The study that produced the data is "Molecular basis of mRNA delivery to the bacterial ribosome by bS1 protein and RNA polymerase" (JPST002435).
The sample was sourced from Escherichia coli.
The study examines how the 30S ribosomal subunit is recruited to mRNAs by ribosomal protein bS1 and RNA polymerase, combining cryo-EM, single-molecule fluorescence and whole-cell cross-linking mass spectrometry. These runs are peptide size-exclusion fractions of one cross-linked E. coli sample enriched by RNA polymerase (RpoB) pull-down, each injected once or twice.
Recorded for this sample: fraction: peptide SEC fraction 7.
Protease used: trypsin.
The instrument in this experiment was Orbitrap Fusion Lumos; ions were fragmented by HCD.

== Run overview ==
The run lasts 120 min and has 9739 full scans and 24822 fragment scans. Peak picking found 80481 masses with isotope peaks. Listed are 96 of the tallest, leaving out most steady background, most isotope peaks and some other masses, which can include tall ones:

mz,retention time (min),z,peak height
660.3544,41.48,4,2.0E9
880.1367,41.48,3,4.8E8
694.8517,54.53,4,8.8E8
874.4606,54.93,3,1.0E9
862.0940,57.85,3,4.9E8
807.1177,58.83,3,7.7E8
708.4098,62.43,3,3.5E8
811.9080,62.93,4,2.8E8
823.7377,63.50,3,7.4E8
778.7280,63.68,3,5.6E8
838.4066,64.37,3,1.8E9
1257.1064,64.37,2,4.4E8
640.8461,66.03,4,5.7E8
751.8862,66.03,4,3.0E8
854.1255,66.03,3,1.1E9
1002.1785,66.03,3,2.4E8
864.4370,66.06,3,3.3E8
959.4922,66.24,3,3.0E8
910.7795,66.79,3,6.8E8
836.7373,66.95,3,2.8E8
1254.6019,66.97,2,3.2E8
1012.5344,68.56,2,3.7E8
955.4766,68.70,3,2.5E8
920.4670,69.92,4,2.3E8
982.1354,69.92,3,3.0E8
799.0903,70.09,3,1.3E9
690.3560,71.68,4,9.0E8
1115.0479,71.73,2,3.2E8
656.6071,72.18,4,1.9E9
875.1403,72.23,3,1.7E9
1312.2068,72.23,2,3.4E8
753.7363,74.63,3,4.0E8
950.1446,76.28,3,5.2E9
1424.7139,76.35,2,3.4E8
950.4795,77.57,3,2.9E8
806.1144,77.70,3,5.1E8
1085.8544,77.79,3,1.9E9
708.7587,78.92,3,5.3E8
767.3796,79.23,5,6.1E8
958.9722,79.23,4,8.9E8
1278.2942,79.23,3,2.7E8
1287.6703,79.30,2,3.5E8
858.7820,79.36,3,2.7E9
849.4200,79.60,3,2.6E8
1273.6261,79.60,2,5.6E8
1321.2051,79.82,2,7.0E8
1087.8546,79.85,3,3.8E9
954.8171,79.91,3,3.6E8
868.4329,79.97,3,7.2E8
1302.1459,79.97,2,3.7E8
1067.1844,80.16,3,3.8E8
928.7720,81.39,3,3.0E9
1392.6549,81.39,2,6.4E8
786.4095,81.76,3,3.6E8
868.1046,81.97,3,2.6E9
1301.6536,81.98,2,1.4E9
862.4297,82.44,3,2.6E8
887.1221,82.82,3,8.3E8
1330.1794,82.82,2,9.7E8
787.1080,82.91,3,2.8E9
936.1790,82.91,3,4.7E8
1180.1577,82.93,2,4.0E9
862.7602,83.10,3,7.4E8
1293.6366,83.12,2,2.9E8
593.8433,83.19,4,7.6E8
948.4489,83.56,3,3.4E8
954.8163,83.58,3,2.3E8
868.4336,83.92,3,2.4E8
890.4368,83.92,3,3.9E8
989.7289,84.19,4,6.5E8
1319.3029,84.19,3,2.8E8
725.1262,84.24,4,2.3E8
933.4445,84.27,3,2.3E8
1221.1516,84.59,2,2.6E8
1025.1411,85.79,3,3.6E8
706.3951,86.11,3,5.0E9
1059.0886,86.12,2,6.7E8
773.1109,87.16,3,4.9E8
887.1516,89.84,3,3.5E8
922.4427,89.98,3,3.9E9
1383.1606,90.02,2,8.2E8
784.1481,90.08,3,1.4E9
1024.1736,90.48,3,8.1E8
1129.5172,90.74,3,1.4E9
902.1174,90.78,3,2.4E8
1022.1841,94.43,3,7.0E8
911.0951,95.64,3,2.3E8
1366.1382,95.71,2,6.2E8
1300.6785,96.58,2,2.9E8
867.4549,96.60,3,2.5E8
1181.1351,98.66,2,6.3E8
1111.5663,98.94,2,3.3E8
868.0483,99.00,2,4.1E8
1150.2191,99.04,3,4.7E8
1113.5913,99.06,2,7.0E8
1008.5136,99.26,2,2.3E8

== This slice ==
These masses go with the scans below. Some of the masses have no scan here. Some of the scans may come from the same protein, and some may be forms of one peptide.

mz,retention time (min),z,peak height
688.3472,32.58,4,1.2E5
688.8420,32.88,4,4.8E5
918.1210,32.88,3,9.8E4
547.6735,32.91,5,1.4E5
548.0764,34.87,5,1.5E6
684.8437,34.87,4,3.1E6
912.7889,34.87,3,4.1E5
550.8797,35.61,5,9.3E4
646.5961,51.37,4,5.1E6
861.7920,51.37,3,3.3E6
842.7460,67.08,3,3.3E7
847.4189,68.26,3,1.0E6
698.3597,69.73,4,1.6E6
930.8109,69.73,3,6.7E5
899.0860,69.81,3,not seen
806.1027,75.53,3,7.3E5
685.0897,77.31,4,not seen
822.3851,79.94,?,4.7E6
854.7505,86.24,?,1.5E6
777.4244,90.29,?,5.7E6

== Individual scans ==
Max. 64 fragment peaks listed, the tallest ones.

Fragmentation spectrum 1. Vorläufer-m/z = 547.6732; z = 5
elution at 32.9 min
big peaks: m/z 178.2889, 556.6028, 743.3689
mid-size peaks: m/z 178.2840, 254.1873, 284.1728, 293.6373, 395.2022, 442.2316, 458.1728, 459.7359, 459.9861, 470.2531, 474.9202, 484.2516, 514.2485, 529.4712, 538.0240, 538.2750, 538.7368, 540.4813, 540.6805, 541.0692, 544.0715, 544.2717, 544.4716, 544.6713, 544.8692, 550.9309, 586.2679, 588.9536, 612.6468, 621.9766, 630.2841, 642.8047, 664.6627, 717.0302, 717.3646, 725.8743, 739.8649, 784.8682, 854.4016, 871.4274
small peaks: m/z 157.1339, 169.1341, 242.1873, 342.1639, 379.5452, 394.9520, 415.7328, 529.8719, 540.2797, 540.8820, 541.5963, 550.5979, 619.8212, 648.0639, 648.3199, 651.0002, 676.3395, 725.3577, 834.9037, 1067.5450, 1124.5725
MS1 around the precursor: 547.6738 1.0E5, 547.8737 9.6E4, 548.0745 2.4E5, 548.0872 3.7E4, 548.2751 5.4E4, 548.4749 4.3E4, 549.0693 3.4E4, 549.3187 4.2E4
Peak assignments: 284.1728 -> y2 +HK; 470.2531 -> y3 +W; 630.2841 -> y4 +C[+57.0215]; 743.3689 -> y5 +I; 871.4274 -> y6 +Q; 1067.5450 -> y8 +PV; 1124.5725 -> y9 +G; 642.8047 -> y10++ +C[+57.0215]; 651.0002 -> y16+++; 717.0302 -> y18+++ +PT; 458.1728 -> b5; 586.2679 -> b6 +K; 293.6373 -> b6++; 342.1639 -> b7++ +P; 514.2485 -> b10++ +TDK; 676.3395 -> b13++ +PNL; 725.8743 -> b14++ +V; 484.2516 -> b14+++; 556.6028 -> b16+++ +C[+57.0215]G; 588.9536 -> b17+++ +P; 621.9766 -> b18+++ +V; 664.6627 -> b19+++ +Q; 854.4016 -> y6-NH3; 717.3646 -> b14-NH3++; 544.0715 -> precursor-H2O^5; 544.2717 -> precursor-NH3^5; 442.2316 -> int. KPTD; 544.4716 -> precursor-NH3^5 13C; 544.6713 -> precursor-NH3^5 13C2; 544.8692 -> precursor-NH3^5 13C3
Assignment: M[+15.9949]E[-18.0106]AAGKPTDKPNLVC[+57.0215]GPVQIC[+57.0215]WHK, likely / M[+15.9949]EAAGKPT[-18.0106]DKPNLVC[+57.0215]GPVQIC[+57.0215]WHK, unlikely

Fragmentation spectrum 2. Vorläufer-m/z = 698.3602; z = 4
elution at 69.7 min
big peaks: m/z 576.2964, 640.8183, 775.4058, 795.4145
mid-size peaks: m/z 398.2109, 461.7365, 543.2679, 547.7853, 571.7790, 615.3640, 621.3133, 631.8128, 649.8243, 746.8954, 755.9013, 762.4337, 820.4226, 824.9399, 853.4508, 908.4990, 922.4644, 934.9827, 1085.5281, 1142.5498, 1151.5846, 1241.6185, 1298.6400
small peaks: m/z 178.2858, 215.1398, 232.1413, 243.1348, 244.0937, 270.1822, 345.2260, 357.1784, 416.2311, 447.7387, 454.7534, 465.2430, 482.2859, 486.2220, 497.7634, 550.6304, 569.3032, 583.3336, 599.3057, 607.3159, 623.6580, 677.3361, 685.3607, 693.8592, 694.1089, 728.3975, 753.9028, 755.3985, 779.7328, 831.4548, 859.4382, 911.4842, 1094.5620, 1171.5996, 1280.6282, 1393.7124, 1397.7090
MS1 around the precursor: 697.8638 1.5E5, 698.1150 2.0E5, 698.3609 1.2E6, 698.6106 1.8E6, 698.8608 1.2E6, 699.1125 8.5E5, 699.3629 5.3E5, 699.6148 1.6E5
Peak assignments: 232.1413 -> y2 +GR; 345.2260 -> y3 +L; 482.2859 -> y4 +H; 583.3336 -> y5 +T; 795.4145 -> y7 +PD; 398.2109 -> y7++; 908.4990 -> y8 +L; 454.7534 -> y8++; 1094.5620 -> y10 +GE; 547.7853 -> y10++; 1151.5846 -> y11 +G; 576.2964 -> y11++; 1280.6282 -> y12 +E; 640.8183 -> y12++; 1393.7124 -> y13 +L; 465.2430 -> y13+++; 746.8954 -> y14++ +V; 775.4058 -> y15++ +G; 824.9399 -> y16++ +V; 853.4508 -> y17++ +G; 569.3032 -> y17+++; 934.9827 -> y18++ +Y; 623.6580 -> y18+++; 615.3640 -> b5; 762.4337 -> b6 +F; 922.4644 -> b7 +C[+57.0215]; 461.7365 -> b7++; 1085.5281 -> b8 +Y; 543.2679 -> b8++; 1142.5498 -> b9 +G; 571.7790 -> b9++; 1241.6185 -> b10 +V; 621.3133 -> b10++; 1298.6400 -> b11 +G; 649.8243 -> b11++; 1397.7090 -> b12 +V; 755.9013 -> b13++ +L; 820.4226 -> b14++ +E; 631.8128 -> y12-H2O++; 693.8592 -> precursor-H2O++++; 694.1089 -> precursor-NH3++++; 215.1398 -> int. LT; 243.1348 -> int. LE; 244.0937 -> int. EGG; 270.1822 -> int. GVL; 357.1784 -> int. LEGG
Assignment: RPLTFFC[+57.0215]YGVGVLEGGELPDTHLGR, confident

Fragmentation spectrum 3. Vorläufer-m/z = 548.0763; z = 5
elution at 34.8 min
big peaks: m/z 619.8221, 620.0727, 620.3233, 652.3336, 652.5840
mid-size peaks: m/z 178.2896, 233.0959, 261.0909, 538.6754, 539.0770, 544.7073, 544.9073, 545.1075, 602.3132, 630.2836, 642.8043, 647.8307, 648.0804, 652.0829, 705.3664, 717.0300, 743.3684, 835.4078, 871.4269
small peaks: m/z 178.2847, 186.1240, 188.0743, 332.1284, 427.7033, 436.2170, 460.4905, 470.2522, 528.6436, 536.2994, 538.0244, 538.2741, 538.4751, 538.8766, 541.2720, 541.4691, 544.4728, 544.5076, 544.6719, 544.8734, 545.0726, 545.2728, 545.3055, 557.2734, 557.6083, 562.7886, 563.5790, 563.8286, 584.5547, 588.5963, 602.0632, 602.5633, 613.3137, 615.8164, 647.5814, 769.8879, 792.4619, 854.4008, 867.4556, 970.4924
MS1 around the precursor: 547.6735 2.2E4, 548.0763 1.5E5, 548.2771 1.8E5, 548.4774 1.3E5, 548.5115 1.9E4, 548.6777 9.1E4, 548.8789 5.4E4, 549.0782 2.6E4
Peak assignments: 470.2522 -> y3 +WHK; 630.2836 -> y4 +C[+57.0215]; 743.3684 -> y5 +I; 871.4269 -> y6 +Q; 436.2170 -> y6++; 970.4924 -> y7 +V; 562.7886 -> y9++ +GP; 642.8043 -> y10++ +C[+57.0215]; 717.0300 -> y18+++; 261.0909 -> b2 +ME; 332.1284 -> b3 +A; 835.4078 -> b16++; 557.2734 -> b16+++; 854.4008 -> y6-NH3; 427.7033 -> y6-NH3++; 233.0959 -> a2; 544.4728 -> precursor-H2O^5; 544.6719 -> precursor-NH3^5; 544.8734 -> precursor-NH3^5 13C; 545.0726 -> precursor-NH3^5 13C2; 545.2728 -> precursor-NH3^5 13C3; 557.6083 -> b16+++ 13C
Assignment: MEAAGKPTDKPNLVC[+57.0215]GPVQIC[+57.0215]WHK, probable

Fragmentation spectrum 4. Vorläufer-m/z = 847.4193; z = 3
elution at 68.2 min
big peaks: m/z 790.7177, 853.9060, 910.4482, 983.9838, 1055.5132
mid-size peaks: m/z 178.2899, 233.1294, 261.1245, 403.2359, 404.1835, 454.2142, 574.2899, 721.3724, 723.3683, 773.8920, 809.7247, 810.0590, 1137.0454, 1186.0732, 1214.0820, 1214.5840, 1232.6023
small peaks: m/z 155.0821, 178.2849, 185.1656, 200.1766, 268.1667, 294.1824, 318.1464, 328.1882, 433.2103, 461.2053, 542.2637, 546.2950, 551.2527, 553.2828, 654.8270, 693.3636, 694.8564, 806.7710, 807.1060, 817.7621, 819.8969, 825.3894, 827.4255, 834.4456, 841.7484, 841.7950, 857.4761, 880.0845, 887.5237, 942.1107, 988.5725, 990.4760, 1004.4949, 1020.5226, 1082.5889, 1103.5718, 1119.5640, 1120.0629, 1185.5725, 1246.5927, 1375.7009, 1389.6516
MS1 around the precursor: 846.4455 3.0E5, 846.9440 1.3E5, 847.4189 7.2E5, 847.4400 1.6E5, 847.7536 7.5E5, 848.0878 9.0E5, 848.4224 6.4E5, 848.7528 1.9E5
Peak assignments: 294.1824 -> y2 +FK; 454.2142 -> y3 +C[+57.0215]; 553.2828 -> y4 +V; 721.3724 -> y6 +PA; 1020.5226 -> y9 +EGI; 1232.6023 -> y11 +PD; 694.8564 -> y12++ +R; 723.3683 -> y13++ +G; 773.8920 -> y14++ +T; 983.9838 -> y17++ +FIC[+57.0215]; 1055.5132 -> y18++ +E[+14.0157]; 1137.0454 -> y19++ +Y; 1185.5725 -> y20++ +P; 790.7177 -> y20+++; 1214.0820 -> y21++ +G; 809.7247 -> y21+++; 268.1667 -> b3 +LGP; 574.2899 -> b5 +YE[+14.0157]; 834.4456 -> b7 +FI; 654.8270 -> b11++; 825.3894 -> b14++ +PDE; 853.9060 -> b15++ +G; 910.4482 -> b16++ +I; 1214.5840 -> y11-H2O; 546.2950 -> a5; 841.7484 -> precursor-NH3+++; 155.0821 -> int. GP; 233.1294 -> int. PY-CO; 261.1245 -> int. PY; 318.1464 -> int. GPY; 404.1835 -> int. PYE[+14.0157]; 461.2053 -> int. GPYE[+14.0157]; 551.2527 -> int. PYE[+14.0157]F; 810.0590 -> y21+++ 13C; 1186.0732 -> y20++ 13C
Assignment: LGPYE[+14.0157]FIC[+57.0215]TGRPDEGIPAVC[+57.0215]FK, probable

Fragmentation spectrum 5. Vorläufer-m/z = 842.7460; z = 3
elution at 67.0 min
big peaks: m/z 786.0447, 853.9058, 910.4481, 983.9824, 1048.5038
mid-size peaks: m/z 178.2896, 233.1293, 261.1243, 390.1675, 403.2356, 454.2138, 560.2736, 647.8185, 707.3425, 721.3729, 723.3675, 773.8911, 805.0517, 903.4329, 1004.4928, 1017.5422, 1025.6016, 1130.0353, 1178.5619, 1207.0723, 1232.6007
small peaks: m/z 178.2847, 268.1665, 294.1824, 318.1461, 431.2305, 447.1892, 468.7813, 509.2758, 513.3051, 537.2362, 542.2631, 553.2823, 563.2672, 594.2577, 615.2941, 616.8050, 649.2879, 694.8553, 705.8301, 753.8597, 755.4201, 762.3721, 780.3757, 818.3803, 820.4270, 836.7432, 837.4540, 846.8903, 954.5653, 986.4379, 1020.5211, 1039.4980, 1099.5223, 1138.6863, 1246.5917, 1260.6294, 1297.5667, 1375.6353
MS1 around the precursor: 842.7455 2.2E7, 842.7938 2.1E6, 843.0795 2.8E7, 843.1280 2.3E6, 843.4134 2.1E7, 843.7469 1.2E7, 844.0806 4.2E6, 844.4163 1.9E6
Relative to scan 4, the neutral mass is about 14.02 Da lighter. Recurring here: scan 4's y4, y6, y9, y11, y12++, y13++, y14++ and y17++. Moved by the same mass, divided by the ion's charge: that scan's b5 to 560.2736, b7 to 820.4270, b11++ to 647.8185, b14++ to 818.3803, b15++ to 846.8903.
Peak assignments: 294.1824 -> y2 +FK; 454.2138 -> y3 +C[+57.0215]; 553.2823 -> y4 +V; 721.3729 -> y6 +PA; 1020.5211 -> y9 +EGI; 1232.6007 -> y11 +PD; 616.8050 -> y11++; 694.8553 -> y12++ +R; 723.3675 -> y13++ +G; 773.8911 -> y14++ +T; 853.9058 -> y15++ +C[+57.0215]; 910.4481 -> y16++ +I; 983.9824 -> y17++ +F; 1048.5038 -> y18++ +E; 1130.0353 -> y19++ +Y; 1178.5619 -> y20++ +P; 786.0447 -> y20+++; 1207.0723 -> y21++ +G; 805.0517 -> y21+++; 268.1665 -> b3 +LGP; 431.2305 -> b4 +Y; 560.2736 -> b5 +E; 707.3425 -> b6 +F; 820.4270 -> b7 +I; 647.8185 -> b11++; 753.8597 -> b13++ +PD; 818.3803 -> b14++ +E; 846.8903 -> b15++ +G; 903.4329 -> b16++ +I; 1039.4980 -> y18-H2O++; 542.2631 -> b5-H2O; 403.2356 -> a4; 836.7432 -> precursor-H2O+++; 233.1293 -> int. PY-CO; 261.1243 -> int. PY; 318.1461 -> int. GPY; 390.1675 -> int. PYE; 447.1892 -> int. GPYE; 537.2362 -> int. PYEF
Assignment: LGPYEFIC[+57.0215]TGRPDEGIPAVC[+57.0215]FK, confident

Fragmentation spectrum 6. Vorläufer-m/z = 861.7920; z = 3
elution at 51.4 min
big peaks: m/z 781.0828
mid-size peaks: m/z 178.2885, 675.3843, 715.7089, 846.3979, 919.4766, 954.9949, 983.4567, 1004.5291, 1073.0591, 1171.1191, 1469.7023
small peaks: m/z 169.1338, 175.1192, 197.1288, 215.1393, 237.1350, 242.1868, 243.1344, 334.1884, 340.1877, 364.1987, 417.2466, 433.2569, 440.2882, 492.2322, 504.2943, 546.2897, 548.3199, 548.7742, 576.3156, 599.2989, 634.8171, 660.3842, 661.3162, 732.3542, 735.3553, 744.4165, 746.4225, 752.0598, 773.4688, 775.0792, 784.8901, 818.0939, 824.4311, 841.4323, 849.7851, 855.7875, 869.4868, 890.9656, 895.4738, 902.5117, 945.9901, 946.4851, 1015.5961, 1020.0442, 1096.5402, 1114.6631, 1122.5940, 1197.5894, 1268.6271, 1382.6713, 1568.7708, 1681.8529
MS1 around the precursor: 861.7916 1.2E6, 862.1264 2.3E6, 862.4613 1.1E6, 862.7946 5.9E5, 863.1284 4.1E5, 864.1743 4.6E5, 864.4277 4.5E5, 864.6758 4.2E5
Peak assignments: 175.1192 -> y1 +R; 417.2466 -> y3 +IE; 546.2897 -> y4 +E; 661.3162 -> y5 +D; 732.3542 -> y6 +A; 846.3979 -> y7 +N; 983.4567 -> y8 +H; 492.2322 -> y8++; 1096.5402 -> y9 +L; 548.7742 -> y9++; 1197.5894 -> y10 +T; 599.2989 -> y10++; 1268.6271 -> y11 +A; 634.8171 -> y11++; 1382.6713 -> y12 +N; 1469.7023 -> y13 +S; 735.3553 -> y13++; 1568.7708 -> y14 +V; 784.8901 -> y14++; 1681.8529 -> y15 +L; 841.4323 -> y15++; 890.9656 -> y16++ +V; 919.4766 -> y17++ +G; 954.9949 -> y18++ +A; 1004.5291 -> y19++ +V; 1073.0591 -> y20++ +H; 1122.5940 -> y21++ +V; 1171.1191 -> y22++ +P; 781.0828 -> y22+++; 243.1344 -> b2 +LE; 340.1877 -> b3 +P; 576.3156 -> b5 +VH; 675.3843 -> b6 +V; 746.4225 -> b7 +A; 902.5117 -> b9 +GV; 1015.5961 -> b10 +L; 1114.6631 -> b11 +V; 744.4165 -> b15++; 869.4868 -> b17++ +LH; 945.9901 -> y18-H2O++; 946.4851 -> y18-NH3++; 215.1393 -> a2; 548.3199 -> a5; 855.7875 -> precursor-H2O+++; 169.1338 -> int. PV-CO; 197.1288 -> int. PV; 237.1350 -> int. VH; 334.1884 -> int. PVH; 433.2569 -> int. PVHV; 504.2943 -> int. PVHVA
Assignment: LEPVHVAGVLVSNATLHNADEIER, confident

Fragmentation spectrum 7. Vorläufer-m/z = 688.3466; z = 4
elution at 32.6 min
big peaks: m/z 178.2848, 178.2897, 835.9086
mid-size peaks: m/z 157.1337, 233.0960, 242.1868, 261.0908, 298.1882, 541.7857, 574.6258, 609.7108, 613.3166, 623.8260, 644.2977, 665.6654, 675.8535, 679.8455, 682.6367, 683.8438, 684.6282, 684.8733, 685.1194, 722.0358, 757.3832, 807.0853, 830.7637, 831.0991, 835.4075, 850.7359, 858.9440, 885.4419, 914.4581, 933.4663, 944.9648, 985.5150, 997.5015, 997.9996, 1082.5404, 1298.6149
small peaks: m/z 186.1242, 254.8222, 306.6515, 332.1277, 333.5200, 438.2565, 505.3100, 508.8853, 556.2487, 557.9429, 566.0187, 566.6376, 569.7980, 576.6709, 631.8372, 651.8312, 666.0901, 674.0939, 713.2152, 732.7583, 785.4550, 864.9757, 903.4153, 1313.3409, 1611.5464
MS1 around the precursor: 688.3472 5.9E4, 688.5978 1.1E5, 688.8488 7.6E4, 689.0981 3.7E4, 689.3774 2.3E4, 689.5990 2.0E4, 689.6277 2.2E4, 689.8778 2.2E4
Peak assignments: none made
Assignment: no peptide assigned

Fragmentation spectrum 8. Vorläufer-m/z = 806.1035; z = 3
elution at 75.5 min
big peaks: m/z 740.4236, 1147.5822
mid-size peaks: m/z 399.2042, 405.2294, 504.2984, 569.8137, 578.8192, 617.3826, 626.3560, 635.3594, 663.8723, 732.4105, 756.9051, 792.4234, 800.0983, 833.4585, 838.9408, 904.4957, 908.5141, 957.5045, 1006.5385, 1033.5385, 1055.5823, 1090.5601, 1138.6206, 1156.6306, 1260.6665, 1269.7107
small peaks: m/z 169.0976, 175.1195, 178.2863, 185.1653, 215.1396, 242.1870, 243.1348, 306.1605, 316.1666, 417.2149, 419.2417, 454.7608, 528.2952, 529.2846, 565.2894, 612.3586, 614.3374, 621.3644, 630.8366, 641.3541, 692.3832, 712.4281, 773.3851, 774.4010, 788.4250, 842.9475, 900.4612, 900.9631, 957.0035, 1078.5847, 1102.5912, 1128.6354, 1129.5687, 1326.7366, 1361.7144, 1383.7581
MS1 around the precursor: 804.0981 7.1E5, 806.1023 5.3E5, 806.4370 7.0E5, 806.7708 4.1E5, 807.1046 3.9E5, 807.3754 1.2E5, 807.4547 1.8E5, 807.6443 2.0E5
Peak assignments: 175.1195 -> y1 +R; 306.1605 -> y2 +M; 405.2294 -> y3 +V; 504.2984 -> y4 +V; 617.3826 -> y5 +I; 732.4105 -> y6 +D; 833.4585 -> y7 +T; 904.4957 -> y8 +A; 1033.5385 -> y9 +E; 1090.5601 -> y10 +G; 1147.5822 -> y11 +G; 1260.6665 -> y12 +L; 630.8366 -> y12++; 1361.7144 -> y13 +T; 838.9408 -> y16++ +PAF; 641.3541 -> b5; 740.4236 -> b6 +V; 419.2417 -> b7++ +P; 908.5141 -> b8 +A; 454.7608 -> b8++; 1055.5823 -> b9 +F; 528.2952 -> b9++; 1156.6306 -> b10 +T; 578.8192 -> b10++; 1269.7107 -> b11 +L; 635.3594 -> b11++; 1326.7366 -> b12 +G; 663.8723 -> b12++; 1383.7581 -> b13 +G; 692.3832 -> b13++; 756.9051 -> b14++ +E; 792.4234 -> b15++ +A; 842.9475 -> b16++ +T; 900.4612 -> b17++ +D; 957.0035 -> b18++ +I; 1006.5385 -> b19++ +V; 1129.5687 -> y11-H2O; 565.2894 -> y11-H2O++; 1138.6206 -> b10-H2O; 569.8137 -> b10-H2O++; 626.3560 -> b11-H2O++; 712.4281 -> a6; 1128.6354 -> a10; 800.0983 -> precursor-H2O+++; 169.0976 -> int. PA; 215.1396 -> int. TL; 316.1666 -> int. PAF; 417.2149 -> int. PAFT; 900.9631 -> b17++ 13C; 957.5045 -> b18++ 13C
Assignment: LRGWQVPAFTLGGEATDIVVMR, confident

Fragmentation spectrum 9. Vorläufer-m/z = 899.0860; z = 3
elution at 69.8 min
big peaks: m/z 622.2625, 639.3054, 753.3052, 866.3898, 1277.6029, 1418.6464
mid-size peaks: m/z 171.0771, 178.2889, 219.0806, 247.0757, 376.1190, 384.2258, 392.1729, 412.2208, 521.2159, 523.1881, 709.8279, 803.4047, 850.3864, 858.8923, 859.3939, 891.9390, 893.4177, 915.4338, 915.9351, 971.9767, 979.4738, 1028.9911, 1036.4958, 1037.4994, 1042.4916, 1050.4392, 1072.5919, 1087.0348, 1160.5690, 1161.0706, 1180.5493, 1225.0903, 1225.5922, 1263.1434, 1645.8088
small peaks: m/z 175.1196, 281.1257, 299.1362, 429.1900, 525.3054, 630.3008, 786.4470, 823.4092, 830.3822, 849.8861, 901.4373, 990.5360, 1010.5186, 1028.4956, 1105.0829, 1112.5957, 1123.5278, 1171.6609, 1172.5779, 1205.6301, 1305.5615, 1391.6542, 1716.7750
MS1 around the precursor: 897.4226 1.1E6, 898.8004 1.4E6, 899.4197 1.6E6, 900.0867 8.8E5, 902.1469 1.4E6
Peak assignments: 175.1196 -> y1 +R; 392.1729 -> y3 +GC[+57.0215]; 521.2159 -> y4 +E; 753.3052 -> y6 +MT; 866.3898 -> y7 +L; 979.4738 -> y8 +I; 1036.4958 -> y9 +G; 1123.5278 -> y10 +S; 1180.5493 -> y11 +G; 1277.6029 -> y12 +P; 639.3054 -> y12++; 1645.8088 -> y16; 823.4092 -> y16++; 891.9390 -> y17++ +H; 1087.0348 -> y20++ +VQY; 1160.5690 -> y21++ +F; 1225.0903 -> y22++ +E; 247.0757 -> b2 +DM; 376.1190 -> b3 +E; 523.1881 -> b4 +F; 622.2625 -> b5 +V; 1050.4392 -> b8 +QYH; 1305.5615 -> b11 +PTG; 1418.6464 -> b12 +L; 709.8279 -> b12++; 830.3822 -> b15++ +PGS; 1716.7750 -> b16 +G; 858.8923 -> b16++; 915.4338 -> b17++ +I; 971.9767 -> b18++ +L; 1037.4994 -> b19++ +M; 630.3008 -> y12-H2O++; 849.8861 -> b16-H2O++; 850.3864 -> b16-NH3++; 1028.4956 -> b19-H2O++; 1028.9911 -> b19-NH3++; 219.0806 -> a2; 893.4177 -> precursor-NH3+++; 299.1362 -> int. PGSG; 412.2208 -> int. PGSGI; 429.1900 -> int. QYH; 525.3054 -> int. PGSGIL; 859.3939 -> b16++ 13C; 915.9351 -> b17++ 13C; 1161.0706 -> y21++ 13C; 1225.5922 -> y22++ 13C
Assignment: DMEFVQYHPTGLPGSGILMTEGC[+57.0215]R, confident

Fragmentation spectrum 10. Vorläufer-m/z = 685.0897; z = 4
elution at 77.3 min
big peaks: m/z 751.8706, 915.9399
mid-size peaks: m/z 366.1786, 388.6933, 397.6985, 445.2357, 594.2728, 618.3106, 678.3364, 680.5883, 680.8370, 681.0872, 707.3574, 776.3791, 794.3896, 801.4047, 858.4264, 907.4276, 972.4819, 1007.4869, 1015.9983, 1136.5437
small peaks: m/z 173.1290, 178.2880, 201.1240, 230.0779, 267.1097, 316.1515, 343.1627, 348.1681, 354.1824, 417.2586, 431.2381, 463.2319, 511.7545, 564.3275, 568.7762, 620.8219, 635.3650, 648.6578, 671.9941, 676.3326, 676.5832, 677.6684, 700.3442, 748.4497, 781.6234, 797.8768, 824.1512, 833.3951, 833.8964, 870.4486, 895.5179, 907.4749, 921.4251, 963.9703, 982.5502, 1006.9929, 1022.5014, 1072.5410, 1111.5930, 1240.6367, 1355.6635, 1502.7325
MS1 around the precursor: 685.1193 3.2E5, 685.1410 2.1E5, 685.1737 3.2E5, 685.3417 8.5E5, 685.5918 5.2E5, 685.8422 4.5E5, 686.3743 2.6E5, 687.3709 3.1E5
Peak assignments: 417.2586 -> y3 +NKR; 564.3275 -> y4 +F; 635.3650 -> y5 +A; 748.4497 -> y6 +L; 895.5179 -> y7 +F; 982.5502 -> y8 +S; 1111.5930 -> y9 +E; 1240.6367 -> y10 +E; 620.8219 -> y10++; 1355.6635 -> y11 +D; 678.3364 -> y11++; 1502.7325 -> y12 +F; 751.8706 -> y12++; 801.4047 -> y13++ +V; 858.4264 -> y14++ +N; 915.9399 -> y15++ +D; 972.4819 -> y16++ +L; 648.6578 -> y16+++; 1015.9983 -> y17++ +S; 677.6684 -> y17+++; 1072.5410 -> y18++ +L; 267.1097 -> b2 +HE; 366.1786 -> b3 +V; 463.2319 -> b4 +P; 594.2728 -> b5 +M; 707.3574 -> b6 +L; 354.1824 -> b6++; 794.3896 -> b7 +S; 397.6985 -> b7++; 907.4749 -> b8 +L; 1022.5014 -> b9 +D; 511.7545 -> b9++; 1136.5437 -> b10 +N; 568.7762 -> b10++; 618.3106 -> b11++ +V; 907.4276 -> y15-NH3++; 963.9703 -> y16-NH3++; 1006.9929 -> y17-H2O++; 1007.4869 -> y17-NH3++; 348.1681 -> b3-H2O; 776.3791 -> b7-H2O; 388.6933 -> b7-H2O++; 445.2357 -> b8-H2O++; 680.5883 -> precursor-H2O++++; 680.8370 -> precursor-NH3++++; 173.1290 -> int. LS-CO; 201.1240 -> int. LS; 230.0779 -> int. DN; 316.1515 -> int. SLD; 343.1627 -> int. LDN; 681.0872 -> precursor-NH3++++ 13C
Assignment: HEVPMLSLDNVFDEESFLAFNKR, confident

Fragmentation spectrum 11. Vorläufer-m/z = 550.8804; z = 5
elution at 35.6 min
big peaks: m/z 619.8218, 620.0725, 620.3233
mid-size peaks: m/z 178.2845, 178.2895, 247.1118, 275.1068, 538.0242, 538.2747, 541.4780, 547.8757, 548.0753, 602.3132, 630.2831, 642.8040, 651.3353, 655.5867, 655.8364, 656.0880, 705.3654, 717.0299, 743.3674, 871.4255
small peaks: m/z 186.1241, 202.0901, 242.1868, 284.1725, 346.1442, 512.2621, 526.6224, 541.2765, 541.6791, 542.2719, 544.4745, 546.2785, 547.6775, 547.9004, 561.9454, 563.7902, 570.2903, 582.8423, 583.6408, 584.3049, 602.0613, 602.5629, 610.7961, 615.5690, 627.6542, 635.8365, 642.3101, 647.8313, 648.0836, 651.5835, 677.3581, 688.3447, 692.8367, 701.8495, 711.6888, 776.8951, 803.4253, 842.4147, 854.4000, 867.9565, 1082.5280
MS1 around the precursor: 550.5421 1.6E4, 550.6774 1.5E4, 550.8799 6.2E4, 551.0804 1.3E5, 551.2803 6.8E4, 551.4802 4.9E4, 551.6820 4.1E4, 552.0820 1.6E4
Peak assignments: 284.1725 -> y2 +HK; 630.2831 -> y4 +C[+57.0215]W; 743.3674 -> y5 +I; 871.4255 -> y6 +Q; 642.8040 -> y10++; 717.0299 -> y18+++; 275.1068 -> b2 +ME[+14.0157]; 346.1442 -> b3 +A; 842.4147 -> b16++; 561.9454 -> b16+++; 854.4000 -> y6-NH3; 247.1118 -> a2; 688.3447 -> precursor++++
Assignment: ME[+14.0157]AAGKPTDKPNLVC[+57.0215]GPVQIC[+57.0215]WHK, possible

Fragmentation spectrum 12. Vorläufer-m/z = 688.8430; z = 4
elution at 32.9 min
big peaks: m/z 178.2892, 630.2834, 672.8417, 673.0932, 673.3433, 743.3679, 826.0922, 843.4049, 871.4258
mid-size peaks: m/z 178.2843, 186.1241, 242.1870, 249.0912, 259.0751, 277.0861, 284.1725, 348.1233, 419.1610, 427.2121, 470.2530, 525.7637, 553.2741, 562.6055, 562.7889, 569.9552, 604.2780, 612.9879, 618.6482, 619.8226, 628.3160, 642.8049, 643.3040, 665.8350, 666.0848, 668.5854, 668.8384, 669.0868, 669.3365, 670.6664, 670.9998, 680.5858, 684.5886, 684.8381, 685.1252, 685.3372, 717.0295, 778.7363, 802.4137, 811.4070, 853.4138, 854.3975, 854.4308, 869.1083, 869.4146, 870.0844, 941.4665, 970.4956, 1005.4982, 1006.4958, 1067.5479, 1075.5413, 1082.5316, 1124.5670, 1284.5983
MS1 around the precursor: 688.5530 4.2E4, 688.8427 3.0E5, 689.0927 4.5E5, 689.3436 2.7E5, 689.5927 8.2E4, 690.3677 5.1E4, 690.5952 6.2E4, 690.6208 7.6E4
Relative to scan 3, this peptide measures about 16.00 Da heavier. The peaks in common include scan 3's y3, y4, y5, y6, y7, y9++, y10++ and y18+++. Moved by the same mass, divided by the ion's charge: that scan's b2 to 277.0861, b3 to 348.1233, b16++ to 843.4049, b16+++ to 562.6055.
Peak assignments: 284.1725 -> y2 +HK; 470.2530 -> y3 +W; 630.2834 -> y4 +C[+57.0215]; 743.3679 -> y5 +I; 871.4258 -> y6 +Q; 970.4956 -> y7 +V; 1067.5479 -> y8 +P; 1124.5670 -> y9 +G; 562.7889 -> y9++; 1284.5983 -> y10 +C[+57.0215]; 642.8049 -> y10++; 854.4308 -> y14++; 569.9552 -> y14+++; 717.0295 -> y18+++; 778.7363 -> y20+++ +GK; 802.4137 -> y21+++ +A; 826.0922 -> y22+++ +A; 619.8226 -> y22++++; 869.1083 -> y23+++ +E; 277.0861 -> b2 +M[+15.9949]E; 348.1233 -> b3 +A; 419.1610 -> b4 +A; 604.2780 -> b6 +GK; 843.4049 -> b16++; 562.6055 -> b16+++; 941.4665 -> b18++ +PV; 1005.4982 -> b19++ +Q; 670.6664 -> b19+++; 869.4146 -> b23+++; 854.3975 -> y6-NH3; 525.7637 -> y8-NH3++; 259.0751 -> b2-H2O; 249.0912 -> a2; 672.8417 -> precursor-CH4SO++++; 684.5886 -> precursor-NH3++++; 186.1241 -> int. GK; 643.3040 -> y10++ 13C; 670.9998 -> b19+++ 13C; 673.0932 -> precursor-CH4SO++++ 13C; 673.3433 -> precursor-CH4SO++++ 13C2; 684.8381 -> precursor-NH3++++ 13C
Assignment: M[+15.9949]EAAGKPTDKPNLVC[+57.0215]GPVQIC[+57.0215]WHK, confident

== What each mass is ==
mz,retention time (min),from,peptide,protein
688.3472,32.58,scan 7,unlabelled,-
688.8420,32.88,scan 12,M[+15.9949]EAAGKPTDKPNLVC[+57.0215]GPVQIC[+57.0215]WHK,gadB (or a close relative)
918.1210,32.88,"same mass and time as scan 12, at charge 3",M[+15.9949]EAAGKPTDKPNLVC[+57.0215]GPVQIC[+57.0215]WHK,gadB (or a close relative)
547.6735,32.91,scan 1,M[+15.9949]E[-18.0106]AAGKPTDKPNLVC[+57.0215]GPVQIC[+57.0215]WHK (uncertain),"gadB (or a close relative), if the peptide is right"
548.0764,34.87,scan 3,MEAAGKPTDKPNLVC[+57.0215]GPVQIC[+57.0215]WHK,gadB (or a close relative)
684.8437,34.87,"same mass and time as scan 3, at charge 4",MEAAGKPTDKPNLVC[+57.0215]GPVQIC[+57.0215]WHK,gadB (or a close relative)
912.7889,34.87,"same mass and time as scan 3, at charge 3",MEAAGKPTDKPNLVC[+57.0215]GPVQIC[+57.0215]WHK,gadB (or a close relative)
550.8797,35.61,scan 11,ME[+14.0157]AAGKPTDKPNLVC[+57.0215]GPVQIC[+57.0215]WHK (only a guess),"gadB (or a close relative), if the peptide is right"
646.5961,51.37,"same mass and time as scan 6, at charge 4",LEPVHVAGVLVSNATLHNADEIER,ligA
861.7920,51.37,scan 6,LEPVHVAGVLVSNATLHNADEIER,ligA
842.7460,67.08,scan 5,LGPYEFIC[+57.0215]TGRPDEGIPAVC[+57.0215]FK,gadB (or a close relative)
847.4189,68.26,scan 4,LGPYE[+14.0157]FIC[+57.0215]TGRPDEGIPAVC[+57.0215]FK,gadB (or a close relative)
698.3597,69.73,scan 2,RPLTFFC[+57.0215]YGVGVLEGGELPDTHLGR,ligA
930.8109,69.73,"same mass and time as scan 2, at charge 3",RPLTFFC[+57.0215]YGVGVLEGGELPDTHLGR,ligA
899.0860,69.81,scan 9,DMEFVQYHPTGLPGSGILMTEGC[+57.0215]R,frdA
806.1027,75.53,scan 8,LRGWQVPAFTLGGEATDIVVMR,gadB (or a close relative)
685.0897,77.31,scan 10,HEVPMLSLDNVFDEESFLAFNKR,ligA
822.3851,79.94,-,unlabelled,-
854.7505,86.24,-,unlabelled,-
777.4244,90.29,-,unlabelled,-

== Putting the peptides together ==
- Scans 2, 6 and 10: 3 peptides of DNA ligase (ligA, P15042). These scans cover residues 75-97, 218-242 and 343-366 of its 671 residues.
- Scans 3, 4, 5, 8 and 12: 3 peptides of Glutamate decarboxylase beta (gadB, P69911). These scans cover residues 145-168, 360-381 and 401-422 of its 466 residues. Each could also come from a close relative. Scans 1 and 11 may belong here too.